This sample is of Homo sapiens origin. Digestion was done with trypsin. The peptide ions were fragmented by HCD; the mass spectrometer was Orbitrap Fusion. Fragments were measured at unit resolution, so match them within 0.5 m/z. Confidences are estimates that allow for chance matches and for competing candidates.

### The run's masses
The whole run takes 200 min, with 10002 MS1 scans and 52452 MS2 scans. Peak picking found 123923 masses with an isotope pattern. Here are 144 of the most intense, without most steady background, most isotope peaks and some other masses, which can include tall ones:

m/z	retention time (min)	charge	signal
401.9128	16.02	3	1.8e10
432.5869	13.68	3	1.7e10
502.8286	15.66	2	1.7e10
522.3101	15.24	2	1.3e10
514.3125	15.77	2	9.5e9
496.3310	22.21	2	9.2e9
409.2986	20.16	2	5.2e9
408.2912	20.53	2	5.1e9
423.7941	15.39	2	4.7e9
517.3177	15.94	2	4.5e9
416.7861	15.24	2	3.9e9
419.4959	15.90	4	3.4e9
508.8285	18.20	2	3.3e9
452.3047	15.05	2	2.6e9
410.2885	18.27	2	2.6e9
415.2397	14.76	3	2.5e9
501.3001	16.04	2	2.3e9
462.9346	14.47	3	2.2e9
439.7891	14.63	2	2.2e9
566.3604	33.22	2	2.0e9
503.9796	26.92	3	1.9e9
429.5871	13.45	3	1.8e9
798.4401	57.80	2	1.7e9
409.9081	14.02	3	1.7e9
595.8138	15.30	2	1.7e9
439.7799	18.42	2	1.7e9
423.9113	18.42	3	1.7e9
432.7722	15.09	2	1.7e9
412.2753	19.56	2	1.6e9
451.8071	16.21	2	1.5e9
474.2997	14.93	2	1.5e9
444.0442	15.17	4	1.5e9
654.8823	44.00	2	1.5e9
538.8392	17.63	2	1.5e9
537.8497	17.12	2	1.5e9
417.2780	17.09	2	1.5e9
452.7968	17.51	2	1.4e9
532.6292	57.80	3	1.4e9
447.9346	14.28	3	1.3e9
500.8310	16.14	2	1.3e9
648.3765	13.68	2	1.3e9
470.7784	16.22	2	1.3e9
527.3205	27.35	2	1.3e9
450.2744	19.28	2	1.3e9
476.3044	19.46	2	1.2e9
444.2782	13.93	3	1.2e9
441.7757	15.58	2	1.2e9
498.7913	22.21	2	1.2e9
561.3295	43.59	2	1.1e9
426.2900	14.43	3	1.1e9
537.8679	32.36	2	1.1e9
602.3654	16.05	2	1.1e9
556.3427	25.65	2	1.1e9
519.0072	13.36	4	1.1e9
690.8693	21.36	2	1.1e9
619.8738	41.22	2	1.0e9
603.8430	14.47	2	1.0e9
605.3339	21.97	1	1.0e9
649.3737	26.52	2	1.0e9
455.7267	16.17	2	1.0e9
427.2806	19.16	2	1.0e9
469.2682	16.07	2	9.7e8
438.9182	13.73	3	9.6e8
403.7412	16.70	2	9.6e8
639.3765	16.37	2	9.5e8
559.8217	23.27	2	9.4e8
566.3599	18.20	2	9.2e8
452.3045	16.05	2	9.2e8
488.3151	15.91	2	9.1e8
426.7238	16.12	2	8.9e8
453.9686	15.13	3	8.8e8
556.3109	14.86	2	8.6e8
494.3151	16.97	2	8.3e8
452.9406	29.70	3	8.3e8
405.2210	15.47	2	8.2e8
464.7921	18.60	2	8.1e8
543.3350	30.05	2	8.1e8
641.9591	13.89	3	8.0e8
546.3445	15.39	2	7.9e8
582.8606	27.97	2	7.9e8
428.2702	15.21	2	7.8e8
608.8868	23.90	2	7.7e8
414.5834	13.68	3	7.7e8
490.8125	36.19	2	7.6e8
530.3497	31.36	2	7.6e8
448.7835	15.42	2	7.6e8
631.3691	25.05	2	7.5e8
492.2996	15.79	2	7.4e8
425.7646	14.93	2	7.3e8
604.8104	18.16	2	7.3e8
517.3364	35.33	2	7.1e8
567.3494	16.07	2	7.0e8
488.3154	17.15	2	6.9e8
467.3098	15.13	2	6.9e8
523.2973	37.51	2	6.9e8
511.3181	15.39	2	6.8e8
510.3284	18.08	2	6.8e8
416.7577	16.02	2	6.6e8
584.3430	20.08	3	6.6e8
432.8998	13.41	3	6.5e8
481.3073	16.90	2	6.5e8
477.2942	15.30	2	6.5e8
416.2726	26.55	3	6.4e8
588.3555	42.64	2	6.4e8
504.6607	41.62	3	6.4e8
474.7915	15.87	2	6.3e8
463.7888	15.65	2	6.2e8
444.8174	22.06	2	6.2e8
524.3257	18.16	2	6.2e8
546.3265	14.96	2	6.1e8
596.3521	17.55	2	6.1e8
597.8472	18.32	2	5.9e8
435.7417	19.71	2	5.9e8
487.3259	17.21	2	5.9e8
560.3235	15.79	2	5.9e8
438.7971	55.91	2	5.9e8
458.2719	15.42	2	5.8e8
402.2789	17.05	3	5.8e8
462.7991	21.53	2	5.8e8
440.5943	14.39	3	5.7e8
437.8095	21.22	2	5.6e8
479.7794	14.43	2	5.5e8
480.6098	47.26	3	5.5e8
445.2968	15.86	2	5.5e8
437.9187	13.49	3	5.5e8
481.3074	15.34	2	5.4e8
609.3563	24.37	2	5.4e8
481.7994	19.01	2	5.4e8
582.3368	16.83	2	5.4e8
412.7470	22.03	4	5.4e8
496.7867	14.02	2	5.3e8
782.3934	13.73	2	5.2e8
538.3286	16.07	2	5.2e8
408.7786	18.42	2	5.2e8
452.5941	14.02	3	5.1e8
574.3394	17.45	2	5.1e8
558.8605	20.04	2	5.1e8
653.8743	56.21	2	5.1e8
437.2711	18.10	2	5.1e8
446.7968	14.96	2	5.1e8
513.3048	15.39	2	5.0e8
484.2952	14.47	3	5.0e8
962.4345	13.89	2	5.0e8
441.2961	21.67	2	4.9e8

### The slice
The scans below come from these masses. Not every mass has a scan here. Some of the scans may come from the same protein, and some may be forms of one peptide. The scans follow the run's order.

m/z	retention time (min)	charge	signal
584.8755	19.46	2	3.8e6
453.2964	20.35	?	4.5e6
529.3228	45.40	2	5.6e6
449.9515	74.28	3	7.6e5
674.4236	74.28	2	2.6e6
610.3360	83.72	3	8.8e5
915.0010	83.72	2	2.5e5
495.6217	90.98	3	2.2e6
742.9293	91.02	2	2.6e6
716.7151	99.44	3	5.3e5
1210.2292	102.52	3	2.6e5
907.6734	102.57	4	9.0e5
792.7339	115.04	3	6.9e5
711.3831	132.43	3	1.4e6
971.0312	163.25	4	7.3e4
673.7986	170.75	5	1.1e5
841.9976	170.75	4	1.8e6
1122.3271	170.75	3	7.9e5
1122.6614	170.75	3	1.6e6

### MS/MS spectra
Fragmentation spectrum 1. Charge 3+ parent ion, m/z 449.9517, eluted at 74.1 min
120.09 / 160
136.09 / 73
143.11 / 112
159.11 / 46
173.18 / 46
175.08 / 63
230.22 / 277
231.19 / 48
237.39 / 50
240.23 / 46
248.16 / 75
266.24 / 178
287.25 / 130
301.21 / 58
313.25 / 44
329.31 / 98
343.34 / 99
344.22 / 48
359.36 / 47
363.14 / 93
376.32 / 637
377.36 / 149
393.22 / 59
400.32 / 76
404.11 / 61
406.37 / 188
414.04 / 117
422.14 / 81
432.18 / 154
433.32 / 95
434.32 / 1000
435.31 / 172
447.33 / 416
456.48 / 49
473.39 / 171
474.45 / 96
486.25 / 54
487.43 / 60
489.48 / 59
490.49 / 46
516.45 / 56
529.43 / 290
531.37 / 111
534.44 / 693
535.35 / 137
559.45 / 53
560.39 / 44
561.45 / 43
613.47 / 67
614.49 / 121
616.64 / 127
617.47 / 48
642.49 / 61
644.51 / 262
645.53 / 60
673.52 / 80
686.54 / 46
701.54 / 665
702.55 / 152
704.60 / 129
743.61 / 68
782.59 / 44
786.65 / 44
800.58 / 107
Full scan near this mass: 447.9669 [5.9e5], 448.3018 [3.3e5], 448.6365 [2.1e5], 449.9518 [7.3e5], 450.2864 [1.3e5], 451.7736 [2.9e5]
What each peak is: imm(F) (120.09) | b1 (287.25) | y1-17 (359.36) | y1 (376.32) | y1 iso1 (377.36) | a2 (406.37) | b2 (434.32) | b2 iso1 (435.31) | y2 (447.33) | y3-18 (516.45) | b3 or y8(2+) (531.37) | y3 (534.44) | y3 iso1 (535.35) | b4 (644.51) | b4 iso1 (645.53) | y5-18 (686.54) | b5 (701.54) | b5 iso1 (702.55) | y5 (704.60) | y6-17 (800.58)
Putative peptide: (+229.16)-GFPLGLSAK(+229.16)
Conf.: near certain, 99%

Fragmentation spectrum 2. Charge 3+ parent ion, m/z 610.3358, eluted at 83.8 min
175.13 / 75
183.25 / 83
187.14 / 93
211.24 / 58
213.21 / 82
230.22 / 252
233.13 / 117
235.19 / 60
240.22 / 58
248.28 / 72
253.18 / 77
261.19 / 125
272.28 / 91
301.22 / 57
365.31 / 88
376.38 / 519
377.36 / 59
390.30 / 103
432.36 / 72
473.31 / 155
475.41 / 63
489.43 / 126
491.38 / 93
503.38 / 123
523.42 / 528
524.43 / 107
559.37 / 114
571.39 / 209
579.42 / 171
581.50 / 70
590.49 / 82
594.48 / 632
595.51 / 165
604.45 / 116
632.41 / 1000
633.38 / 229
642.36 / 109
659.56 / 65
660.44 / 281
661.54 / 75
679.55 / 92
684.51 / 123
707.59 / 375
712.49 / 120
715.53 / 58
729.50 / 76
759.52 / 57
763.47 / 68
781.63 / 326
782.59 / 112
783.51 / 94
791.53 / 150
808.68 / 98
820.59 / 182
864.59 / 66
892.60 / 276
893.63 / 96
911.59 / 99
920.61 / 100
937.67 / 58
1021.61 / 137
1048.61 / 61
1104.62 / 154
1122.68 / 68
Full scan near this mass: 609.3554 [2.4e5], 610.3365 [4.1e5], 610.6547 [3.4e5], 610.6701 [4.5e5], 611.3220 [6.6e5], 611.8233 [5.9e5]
What each peak is: b5(2+) (365.31) | y1 (376.38) | y1 iso1 (377.36) | b2 (432.36) | a3 (475.41) | b3 (503.38) | y2 (523.42) | y2 iso1 (524.43) | y8-18(2+) (590.49) | y3 (594.48) | y3 iso1 (595.51) | b4 (632.41) | b4 iso1 (633.38) | y4 (707.59) | b5 (729.50) | y5 (808.68) | b6 (892.60) | b6 iso1 (893.63) | y6-17 (920.61) | y6 (937.67) | b7 (1021.61) | b8-18 (1104.62) | b8 (1122.68)
Putative peptide: (+229.16)-MAAEPYETIAFK(+229.16)
Conf.: near certain, 99%

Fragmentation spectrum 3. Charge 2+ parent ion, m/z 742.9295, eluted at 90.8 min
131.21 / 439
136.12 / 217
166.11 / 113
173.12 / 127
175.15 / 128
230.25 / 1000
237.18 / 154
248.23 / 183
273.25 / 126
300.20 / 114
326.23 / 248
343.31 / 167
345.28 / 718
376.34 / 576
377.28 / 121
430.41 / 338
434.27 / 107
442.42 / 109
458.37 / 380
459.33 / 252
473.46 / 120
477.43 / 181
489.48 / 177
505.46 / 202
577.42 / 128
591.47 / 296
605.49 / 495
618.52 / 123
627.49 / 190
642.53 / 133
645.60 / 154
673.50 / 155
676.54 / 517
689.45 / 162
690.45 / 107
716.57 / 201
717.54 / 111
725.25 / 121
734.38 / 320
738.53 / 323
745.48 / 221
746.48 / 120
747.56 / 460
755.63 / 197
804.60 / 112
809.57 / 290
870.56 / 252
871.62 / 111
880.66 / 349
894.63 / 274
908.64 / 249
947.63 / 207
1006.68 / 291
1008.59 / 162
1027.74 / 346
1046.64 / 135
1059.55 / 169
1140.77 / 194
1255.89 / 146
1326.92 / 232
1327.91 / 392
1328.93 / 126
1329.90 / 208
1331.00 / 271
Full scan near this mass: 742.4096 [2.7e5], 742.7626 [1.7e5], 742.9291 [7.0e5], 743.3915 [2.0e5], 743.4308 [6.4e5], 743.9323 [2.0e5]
What each peak is: b1 (345.28) | y1 (376.34) | y1 iso1 (377.28) | a2 (430.41) | b2 (458.37) | y2 (477.43) | a3 (577.42) | y3 (591.47) | b3 (605.49) | b4 (676.54) | precursor-18(2+) (734.38) | y4 (738.53) | b5 (747.56) | y5 (809.57) | y6 (880.66) | b6 (894.63) | b7 (1008.59) | y7 (1027.74) | y8 (1140.77)
Putative peptide: (+229.16)-DIFAAFNTK(+229.16)
Conf.: near certain, 99%

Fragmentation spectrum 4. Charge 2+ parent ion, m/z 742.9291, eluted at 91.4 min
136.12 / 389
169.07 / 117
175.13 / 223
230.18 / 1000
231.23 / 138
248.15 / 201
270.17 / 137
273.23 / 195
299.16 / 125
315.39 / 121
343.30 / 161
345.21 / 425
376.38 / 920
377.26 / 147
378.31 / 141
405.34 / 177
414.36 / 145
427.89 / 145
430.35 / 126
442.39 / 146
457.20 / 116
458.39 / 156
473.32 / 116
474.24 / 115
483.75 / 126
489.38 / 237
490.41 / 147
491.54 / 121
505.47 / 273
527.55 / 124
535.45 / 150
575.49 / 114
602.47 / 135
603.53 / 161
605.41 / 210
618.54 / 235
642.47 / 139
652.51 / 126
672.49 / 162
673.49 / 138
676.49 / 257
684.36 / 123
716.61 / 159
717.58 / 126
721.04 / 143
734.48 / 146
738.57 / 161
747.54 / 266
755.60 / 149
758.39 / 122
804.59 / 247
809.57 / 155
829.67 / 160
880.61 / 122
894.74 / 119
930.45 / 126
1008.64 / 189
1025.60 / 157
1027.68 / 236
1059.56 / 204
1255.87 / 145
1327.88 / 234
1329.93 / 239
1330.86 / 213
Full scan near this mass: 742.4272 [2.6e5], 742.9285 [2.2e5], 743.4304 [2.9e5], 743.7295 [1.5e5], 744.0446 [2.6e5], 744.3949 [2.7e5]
The same precursor as scan 3. Recurring here: scan 3's b4, b5, b7, y1, y4, y5, y6 and y7.
What each peak is: b1 (345.21) | y1 (376.38) | y1 iso1 (377.26) | y5(2+) (405.34) | a2 (430.35) | b2 (458.39) | b3 (605.41) | b4 (676.49) | y4 (738.57) | b5 (747.54) | y5 (809.57) | y6 (880.61) | b7 (1008.64) | y7 (1027.68)
Putative peptide: (+229.16)-DIFAAFNTK(+229.16)
Conf.: near certain, 99%

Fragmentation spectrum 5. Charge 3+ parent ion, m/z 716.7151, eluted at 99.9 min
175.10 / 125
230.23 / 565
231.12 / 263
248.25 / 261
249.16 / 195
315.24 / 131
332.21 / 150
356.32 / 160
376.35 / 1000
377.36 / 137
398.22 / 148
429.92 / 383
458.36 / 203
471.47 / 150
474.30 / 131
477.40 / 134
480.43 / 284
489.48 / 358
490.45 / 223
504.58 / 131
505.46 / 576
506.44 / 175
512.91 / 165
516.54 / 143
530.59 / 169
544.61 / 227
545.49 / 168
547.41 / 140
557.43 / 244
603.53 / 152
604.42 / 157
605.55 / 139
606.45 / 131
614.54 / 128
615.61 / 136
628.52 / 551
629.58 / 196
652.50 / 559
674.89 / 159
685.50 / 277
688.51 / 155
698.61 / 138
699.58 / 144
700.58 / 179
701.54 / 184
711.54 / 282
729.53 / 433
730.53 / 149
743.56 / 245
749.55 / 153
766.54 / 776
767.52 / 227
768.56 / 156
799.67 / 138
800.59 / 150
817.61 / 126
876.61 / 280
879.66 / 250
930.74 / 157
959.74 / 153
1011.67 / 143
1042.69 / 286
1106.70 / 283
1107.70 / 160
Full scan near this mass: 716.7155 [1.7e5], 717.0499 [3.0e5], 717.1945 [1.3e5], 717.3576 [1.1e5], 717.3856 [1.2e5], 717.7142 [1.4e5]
What each peak is: y1 (376.35) | y1 iso1 (377.36) | b2 (458.36) | b7-18(2+) (480.43) | b7(2+) (489.48) | y2 (505.46) | y2 iso1 (506.44) | b3 (557.43) | b4 (628.52) | b4 iso1 (629.58) | y3 (652.50) | a5 or y9-18(2+) (701.54) | b5-18 (711.54) | b5 (729.53) | b5 iso1 (730.53) | y4 (766.54) | y4 iso1 (767.52) | b6 (876.61) | y5 (879.66) | y6 (1042.69) | b8 (1106.70) | b8 iso1 (1107.70)
Putative peptide: (+229.16)-LDVATM(+15.99)TEYLNFEK(+229.16)
Conf.: near certain, 99%

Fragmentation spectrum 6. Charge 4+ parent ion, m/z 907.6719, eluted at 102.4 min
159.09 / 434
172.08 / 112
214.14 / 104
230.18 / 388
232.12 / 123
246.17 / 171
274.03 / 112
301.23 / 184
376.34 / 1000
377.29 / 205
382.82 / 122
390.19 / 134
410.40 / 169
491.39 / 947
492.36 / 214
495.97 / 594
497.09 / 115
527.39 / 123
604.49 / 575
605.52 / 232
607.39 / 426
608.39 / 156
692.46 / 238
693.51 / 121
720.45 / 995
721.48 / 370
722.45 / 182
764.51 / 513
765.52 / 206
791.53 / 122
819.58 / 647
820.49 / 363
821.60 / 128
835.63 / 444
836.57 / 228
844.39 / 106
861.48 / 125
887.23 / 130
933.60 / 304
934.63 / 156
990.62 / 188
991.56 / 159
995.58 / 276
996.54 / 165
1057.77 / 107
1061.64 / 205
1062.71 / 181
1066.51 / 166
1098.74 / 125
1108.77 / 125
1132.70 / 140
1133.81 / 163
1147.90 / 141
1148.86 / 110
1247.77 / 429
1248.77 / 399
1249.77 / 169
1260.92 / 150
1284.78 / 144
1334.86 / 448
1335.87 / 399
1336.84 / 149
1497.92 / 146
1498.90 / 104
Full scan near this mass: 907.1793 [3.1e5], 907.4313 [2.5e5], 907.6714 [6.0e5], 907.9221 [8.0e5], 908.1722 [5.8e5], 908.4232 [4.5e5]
What each peak is: imm(W) (159.09) | y2(2+) (246.17) | y1 (376.34) | y1 iso1 (377.29) | y4(2+) (382.82) | b1 (390.19) | y2 (491.39) | y2 iso1 (492.36) | b7(2+) (495.97) | y3 (604.49) | y3 iso1 (605.52) | b3 (607.39) | b3 iso1 (608.39) | a4 (692.46) | b4 (720.45) | b4 iso1 (721.48) | y4 (764.51) | y4 iso1 (765.52) | a5 (791.53) | b5 (819.58) | b5 iso1 (820.49) | y5 (835.63) | y5 iso1 (836.57) | b6 or b15(2+) (933.60) | b7 (990.62) | y6 (995.58) | y6 iso1 (996.54) | b8 (1061.64) | y7 (1108.77) | b9 (1132.70) | b18(2+) (1147.90) | b10 (1247.77) | b20(2+) (1260.92) | y9 (1334.86) | y9 iso1 (1335.87) | y10 (1497.92) | y10 iso1 (1498.90)
Putative peptide: (+229.16)-C(+57.02)C(+57.02)GLVNGAADWGNNFQHYPELC(+57.02)AC(+57.02)LDK(+229.16)
Conf.: near certain, 99%

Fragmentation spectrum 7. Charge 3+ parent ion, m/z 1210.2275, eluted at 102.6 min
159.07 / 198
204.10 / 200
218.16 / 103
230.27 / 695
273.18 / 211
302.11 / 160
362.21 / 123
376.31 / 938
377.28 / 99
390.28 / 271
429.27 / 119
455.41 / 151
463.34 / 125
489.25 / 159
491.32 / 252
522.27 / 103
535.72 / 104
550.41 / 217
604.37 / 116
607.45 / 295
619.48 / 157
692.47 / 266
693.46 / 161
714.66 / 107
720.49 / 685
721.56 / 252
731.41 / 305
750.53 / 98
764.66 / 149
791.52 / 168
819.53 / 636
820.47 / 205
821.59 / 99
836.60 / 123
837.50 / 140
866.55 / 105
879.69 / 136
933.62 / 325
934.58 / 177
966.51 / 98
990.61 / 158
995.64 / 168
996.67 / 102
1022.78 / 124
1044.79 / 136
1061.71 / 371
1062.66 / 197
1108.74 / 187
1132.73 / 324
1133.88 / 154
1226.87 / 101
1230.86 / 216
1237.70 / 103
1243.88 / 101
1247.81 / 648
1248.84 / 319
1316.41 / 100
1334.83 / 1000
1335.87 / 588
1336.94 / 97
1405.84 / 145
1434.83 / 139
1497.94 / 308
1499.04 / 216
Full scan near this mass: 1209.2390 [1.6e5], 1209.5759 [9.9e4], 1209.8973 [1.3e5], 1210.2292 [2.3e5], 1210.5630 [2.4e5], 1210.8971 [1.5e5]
What each peak is: y1 (376.31) | y1 iso1 (377.28) | b1 (390.28) | b2 (550.41) | b3 (607.45) | y8(2+) (619.48) | a4 (692.47) | b4 (720.49) | b4 iso1 (721.56) | y4 (764.66) | b5 (819.53) | b5 iso1 (820.47) | b6 or b15(2+) (933.62) | b7 (990.61) | y6 (995.64) | y6 iso1 (996.67) | b8 (1061.71) | b8 iso1 (1062.66) | y7 (1108.74) | b9 (1132.73) | b9 iso1 (1133.88) | y8 (1237.70) | b10 (1247.81) | y9 (1334.83) | y9 iso1 (1335.87) | y10 (1497.94) | y10 iso1 (1499.04)
Putative peptide: (+229.16)-C(+57.02)C(+57.02)GLVNGAADWGNNFQHYPELC(+57.02)AC(+57.02)LDK(+229.16) as its M+1 isotope
Conf.: near certain, 98%

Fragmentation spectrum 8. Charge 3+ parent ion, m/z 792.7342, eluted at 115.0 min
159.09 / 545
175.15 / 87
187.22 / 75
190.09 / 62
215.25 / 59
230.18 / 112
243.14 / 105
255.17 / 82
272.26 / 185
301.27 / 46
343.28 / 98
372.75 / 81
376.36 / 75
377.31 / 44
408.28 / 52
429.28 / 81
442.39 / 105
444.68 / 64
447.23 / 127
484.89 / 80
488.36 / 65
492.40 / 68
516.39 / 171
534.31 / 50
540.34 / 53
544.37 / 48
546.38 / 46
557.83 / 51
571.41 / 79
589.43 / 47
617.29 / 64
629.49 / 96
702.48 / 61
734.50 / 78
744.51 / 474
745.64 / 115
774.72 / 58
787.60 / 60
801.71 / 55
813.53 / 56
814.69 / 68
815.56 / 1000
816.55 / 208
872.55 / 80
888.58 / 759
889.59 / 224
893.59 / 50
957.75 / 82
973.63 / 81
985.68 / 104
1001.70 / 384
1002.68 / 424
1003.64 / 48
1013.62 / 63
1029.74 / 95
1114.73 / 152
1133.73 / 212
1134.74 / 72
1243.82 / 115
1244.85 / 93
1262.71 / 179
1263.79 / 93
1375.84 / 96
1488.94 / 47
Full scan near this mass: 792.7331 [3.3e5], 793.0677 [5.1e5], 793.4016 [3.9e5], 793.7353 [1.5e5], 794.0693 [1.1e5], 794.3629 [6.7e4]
What each peak is: imm(W) (159.09) | y1 (175.15) | y2-17 (255.17) | y2 (272.26) | b1 (301.27) | y3 (343.28) | y4 (442.39) | a3 (488.36) | b3 (516.39) | y5 (571.41) | b4 (629.49) | y6 (734.50) | b5 (744.51) | b5 iso1 (745.64) | a6 (787.60) | b6 (815.56) | b6 iso1 (816.55) | y8 (888.58) | y8 iso1 (889.59) | a7 (973.63) | b7 (1001.70) | y9 (1002.68) | y9 iso1 (1003.64) | y18-18(2+) (1029.74) | b8 (1114.73) | y10 (1133.73) | y10 iso1 (1134.74) | b9 (1243.82) | b9 iso1 (1244.85) | y11 (1262.71) | y11 iso1 (1263.79) | y12 (1375.84) | b11 (1488.94)
Putative peptide: (+229.16)-ASQLDAWLEMNPGYEVAPR
Conf.: near certain, 99%

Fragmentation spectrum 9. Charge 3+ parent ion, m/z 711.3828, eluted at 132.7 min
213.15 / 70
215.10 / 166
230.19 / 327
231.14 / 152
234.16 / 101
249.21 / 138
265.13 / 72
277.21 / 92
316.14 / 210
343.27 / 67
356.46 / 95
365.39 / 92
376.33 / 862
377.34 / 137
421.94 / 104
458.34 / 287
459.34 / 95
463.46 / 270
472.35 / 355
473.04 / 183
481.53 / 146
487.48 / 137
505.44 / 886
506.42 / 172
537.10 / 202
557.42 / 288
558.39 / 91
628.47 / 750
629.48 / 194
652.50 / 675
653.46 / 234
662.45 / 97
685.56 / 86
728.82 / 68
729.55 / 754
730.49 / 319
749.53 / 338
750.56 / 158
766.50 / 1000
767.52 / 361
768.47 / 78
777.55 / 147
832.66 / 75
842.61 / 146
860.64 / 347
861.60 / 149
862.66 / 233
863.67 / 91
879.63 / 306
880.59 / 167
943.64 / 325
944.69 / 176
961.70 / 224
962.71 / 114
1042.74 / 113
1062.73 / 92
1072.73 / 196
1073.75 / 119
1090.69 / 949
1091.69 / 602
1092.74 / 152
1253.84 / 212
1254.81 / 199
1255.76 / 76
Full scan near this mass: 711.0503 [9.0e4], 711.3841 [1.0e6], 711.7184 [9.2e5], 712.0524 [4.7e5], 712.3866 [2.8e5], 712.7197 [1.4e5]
Against scan 5, the neutral mass is about 16.00 Da lighter. The peaks in common include that scan's b4, b5, y1, y2, y3, y4, y5 and y6. Moved by the same mass, divided by the ion's charge: scan 5's b6 to 860.64, b7(2+) to 481.53, b8 to 1090.69.
What each peak is: b1 (343.27) | y1 (376.33) | y1 iso1 (377.34) | b2 (458.34) | b2 iso1 (459.34) | b7-18(2+) (472.35) | b7(2+) (481.53) | y2-18 (487.48) | y2 (505.44) | y2 iso1 (506.42) | b8-18(2+) (537.10) | b3 (557.42) | b3 iso1 (558.39) | b4 (628.47) | b4 iso1 (629.48) | y3 (652.50) | y3 iso1 (653.46) | b5 (729.55) | b5 iso1 (730.49) | y4-17 (749.53) | y4-17 iso1 (750.56) | y4 (766.50) | y4 iso1 (767.52) | a6 (832.66) | b6-18 (842.61) | b6 (860.64) | y5 (879.63) | y5 iso1 (880.59) | b7-18 (943.64) | b7-18 iso1 (944.69) | b7 (961.70) | b7 iso1 (962.71) | y6 (1042.74) | b8 (1090.69) | b8 iso1 (1091.69) | b9 (1253.84) | b9 iso1 (1254.81)
Putative peptide: (+229.16)-LDVATMTEYLNFEK(+229.16)
Conf.: near certain, 99%

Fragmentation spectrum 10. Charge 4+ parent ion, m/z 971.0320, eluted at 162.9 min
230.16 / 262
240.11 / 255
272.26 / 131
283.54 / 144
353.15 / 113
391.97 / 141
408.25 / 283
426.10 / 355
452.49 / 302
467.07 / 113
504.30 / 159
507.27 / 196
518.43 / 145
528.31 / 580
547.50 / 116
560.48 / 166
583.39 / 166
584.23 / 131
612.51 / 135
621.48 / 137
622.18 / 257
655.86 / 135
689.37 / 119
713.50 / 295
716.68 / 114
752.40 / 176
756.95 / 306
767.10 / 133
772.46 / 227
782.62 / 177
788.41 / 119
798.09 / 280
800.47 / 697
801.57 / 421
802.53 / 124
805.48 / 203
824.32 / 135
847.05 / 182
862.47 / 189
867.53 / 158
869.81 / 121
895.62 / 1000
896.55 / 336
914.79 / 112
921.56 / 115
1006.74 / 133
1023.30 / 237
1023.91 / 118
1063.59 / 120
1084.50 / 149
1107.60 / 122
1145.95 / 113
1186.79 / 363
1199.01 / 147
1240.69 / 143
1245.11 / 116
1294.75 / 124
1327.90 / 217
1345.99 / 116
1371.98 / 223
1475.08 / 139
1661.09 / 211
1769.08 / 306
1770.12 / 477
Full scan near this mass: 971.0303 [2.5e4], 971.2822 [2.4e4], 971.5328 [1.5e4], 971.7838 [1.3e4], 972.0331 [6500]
What each peak is: y2 (272.26) | y5 (612.51) | b4 (713.50) | a5 (772.46) | b5-18 (782.62) | b5 (800.47) | b5 iso1 (801.57) | y8 (895.62) | y8 iso1 (896.55) | y9-17 (1006.74) | y9 (1023.91) | b8-18 (1063.59) | y10 (1186.79) | b10-18 (1327.90) | b13 (1661.09) | y16 (1769.08)
Putative peptide: (+229.16)-LPC(+57.02)LSPPSYTFPAPAAVIPTEAAIYQPSVILNPR as its M+1 isotope
Conf.: very likely, 90%

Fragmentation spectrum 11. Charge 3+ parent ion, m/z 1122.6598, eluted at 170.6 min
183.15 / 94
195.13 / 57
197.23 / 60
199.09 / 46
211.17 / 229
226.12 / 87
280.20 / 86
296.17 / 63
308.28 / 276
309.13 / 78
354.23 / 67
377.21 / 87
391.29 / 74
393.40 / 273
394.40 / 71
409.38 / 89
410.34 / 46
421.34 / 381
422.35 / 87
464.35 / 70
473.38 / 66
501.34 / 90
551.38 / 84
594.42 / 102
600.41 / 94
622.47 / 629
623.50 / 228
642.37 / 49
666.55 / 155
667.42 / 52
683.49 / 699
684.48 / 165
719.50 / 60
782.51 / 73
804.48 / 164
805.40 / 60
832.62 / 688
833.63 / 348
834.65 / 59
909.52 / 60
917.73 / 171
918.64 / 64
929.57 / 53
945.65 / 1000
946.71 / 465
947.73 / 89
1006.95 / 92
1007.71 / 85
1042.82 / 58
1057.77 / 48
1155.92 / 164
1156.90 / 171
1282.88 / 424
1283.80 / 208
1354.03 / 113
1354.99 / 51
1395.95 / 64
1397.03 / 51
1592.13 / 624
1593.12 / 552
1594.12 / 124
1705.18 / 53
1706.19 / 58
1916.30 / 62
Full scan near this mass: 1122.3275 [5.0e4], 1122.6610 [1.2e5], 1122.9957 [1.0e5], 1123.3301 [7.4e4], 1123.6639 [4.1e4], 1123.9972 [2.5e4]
What each peak is: b1 (377.21) | b2 (464.35) | b3 (551.38) | a4 (594.42) | b4 (622.47) | b4 iso1 (623.50) | y6-17 (666.55) | y6-17 iso1 (667.42) | y6 (683.49) | y6 iso1 (684.48) | b5 (719.50) | y7 (782.51) | b6 (832.62) | b6 iso1 (833.63) | y16(2+) (909.52) | a7 (917.73) | y8 (929.57) | b7 (945.65) | b7 iso1 (946.71) | y18(2+) (1006.95) | b8 (1042.82) | y9 (1057.77) | b9 (1155.92) | y11 (1282.88) | y11 iso1 (1283.80) | b11 (1354.03) | b11 iso1 (1354.99) | y12 (1395.95) | y12 iso1 (1397.03) | y14 (1592.13) | y14 iso1 (1593.12) | y15 (1705.18) | y15 iso1 (1706.19)
Putative peptide: (+229.16)-FSSAPLIPLPTPPIIPVLPQQFVPPTNVR as its M+1 isotope
Conf.: near certain, 98%

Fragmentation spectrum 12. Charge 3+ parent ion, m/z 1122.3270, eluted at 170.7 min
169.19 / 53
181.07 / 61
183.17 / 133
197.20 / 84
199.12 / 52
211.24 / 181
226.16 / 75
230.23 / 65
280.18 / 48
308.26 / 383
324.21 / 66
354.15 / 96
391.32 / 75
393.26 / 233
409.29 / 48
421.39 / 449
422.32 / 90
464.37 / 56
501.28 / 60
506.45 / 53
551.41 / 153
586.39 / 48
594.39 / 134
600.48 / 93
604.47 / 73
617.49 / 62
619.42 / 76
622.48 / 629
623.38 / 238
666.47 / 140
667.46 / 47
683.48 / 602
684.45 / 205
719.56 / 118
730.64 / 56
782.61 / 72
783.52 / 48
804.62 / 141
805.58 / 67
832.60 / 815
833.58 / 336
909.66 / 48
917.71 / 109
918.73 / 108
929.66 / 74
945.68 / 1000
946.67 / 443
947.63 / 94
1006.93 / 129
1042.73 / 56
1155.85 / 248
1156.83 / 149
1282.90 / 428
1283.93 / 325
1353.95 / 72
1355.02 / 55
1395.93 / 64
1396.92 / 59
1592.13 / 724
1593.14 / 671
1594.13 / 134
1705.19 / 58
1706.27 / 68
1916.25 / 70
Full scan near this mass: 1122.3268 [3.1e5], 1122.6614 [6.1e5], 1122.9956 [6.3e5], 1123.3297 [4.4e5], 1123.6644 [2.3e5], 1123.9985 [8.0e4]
What each peak is: b2 (464.37) | b3 (551.41) | y5 (586.39) | a4 (594.39) | b4-18 (604.47) | b4 (622.48) | b4 iso1 (623.38) | y6-17 (666.47) | y6-17 iso1 (667.46) | y6 (683.48) | y6 iso1 (684.45) | b5 (719.56) | y7 (782.61) | a6 (804.62) | b6 (832.60) | b6 iso1 (833.58) | y16(2+) (909.66) | a7 (917.71) | y8 (929.66) | b7 (945.68) | b7 iso1 (946.67) | y18(2+) (1006.93) | b8 (1042.73) | b9 (1155.85) | b9 iso1 (1156.83) | y11 (1282.90) | y11 iso1 (1283.93) | b11 (1353.95) | b11 iso1 (1355.02) | y12 (1395.93) | y12 iso1 (1396.92) | y14 (1592.13) | y14 iso1 (1593.14) | y15 (1705.19) | y15 iso1 (1706.27)
Putative peptide: (+229.16)-FSSAPLIPLPTPPIIPVLPQQFVPPTNVR
Conf.: near certain, 99%

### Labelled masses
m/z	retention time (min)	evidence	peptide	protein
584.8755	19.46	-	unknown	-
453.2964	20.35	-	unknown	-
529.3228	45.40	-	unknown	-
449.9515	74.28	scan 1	(+229.16)-GFPLGLSAK(+229.16)	SLAIN2
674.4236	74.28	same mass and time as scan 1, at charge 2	(+229.16)-GFPLGLSAK(+229.16)	SLAIN2
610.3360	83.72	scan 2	(+229.16)-MAAEPYETIAFK(+229.16)	SF3A2
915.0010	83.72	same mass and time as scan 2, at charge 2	(+229.16)-MAAEPYETIAFK(+229.16)	SF3A2
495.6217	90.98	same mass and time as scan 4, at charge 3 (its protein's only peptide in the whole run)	(+229.16)-DIFAAFNTK(+229.16)	COX18 (rests on one peptide)
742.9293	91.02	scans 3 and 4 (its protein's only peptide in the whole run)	(+229.16)-DIFAAFNTK(+229.16)	COX18 (rests on one peptide)
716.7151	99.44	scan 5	(+229.16)-LDVATM(+15.99)TEYLNFEK(+229.16)	ESRP1
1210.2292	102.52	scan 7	(+229.16)-C(+57.02)C(+57.02)GLVNGAADWGNNFQHYPELC(+57.02)AC(+57.02)LDK(+229.16) as its M+1 isotope	TSPAN8
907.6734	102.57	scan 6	(+229.16)-C(+57.02)C(+57.02)GLVNGAADWGNNFQHYPELC(+57.02)AC(+57.02)LDK(+229.16)	TSPAN8
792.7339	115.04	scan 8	(+229.16)-ASQLDAWLEMNPGYEVAPR	SMARCA2
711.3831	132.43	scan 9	(+229.16)-LDVATMTEYLNFEK(+229.16)	ESRP1
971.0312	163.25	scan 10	(+229.16)-LPC(+57.02)LSPPSYTFPAPAAVIPTEAAIYQPSVILNPR as its M+1 isotope	ESRP1
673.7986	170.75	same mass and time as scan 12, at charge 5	(+229.16)-FSSAPLIPLPTPPIIPVLPQQFVPPTNVR	ESRP1
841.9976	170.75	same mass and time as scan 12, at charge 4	(+229.16)-FSSAPLIPLPTPPIIPVLPQQFVPPTNVR	ESRP1
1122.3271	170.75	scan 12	(+229.16)-FSSAPLIPLPTPPIIPVLPQQFVPPTNVR	ESRP1
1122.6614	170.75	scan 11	(+229.16)-FSSAPLIPLPTPPIIPVLPQQFVPPTNVR as its M+1 isotope	ESRP1

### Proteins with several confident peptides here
- Scans 5, 9, 10, 11 and 12: 3 peptides of Epithelial splicing regulatory protein 1 (ESRP1, Q6NXG1). These scans cover residues 156-169, 416-444 and 549-582 of its 681 residues.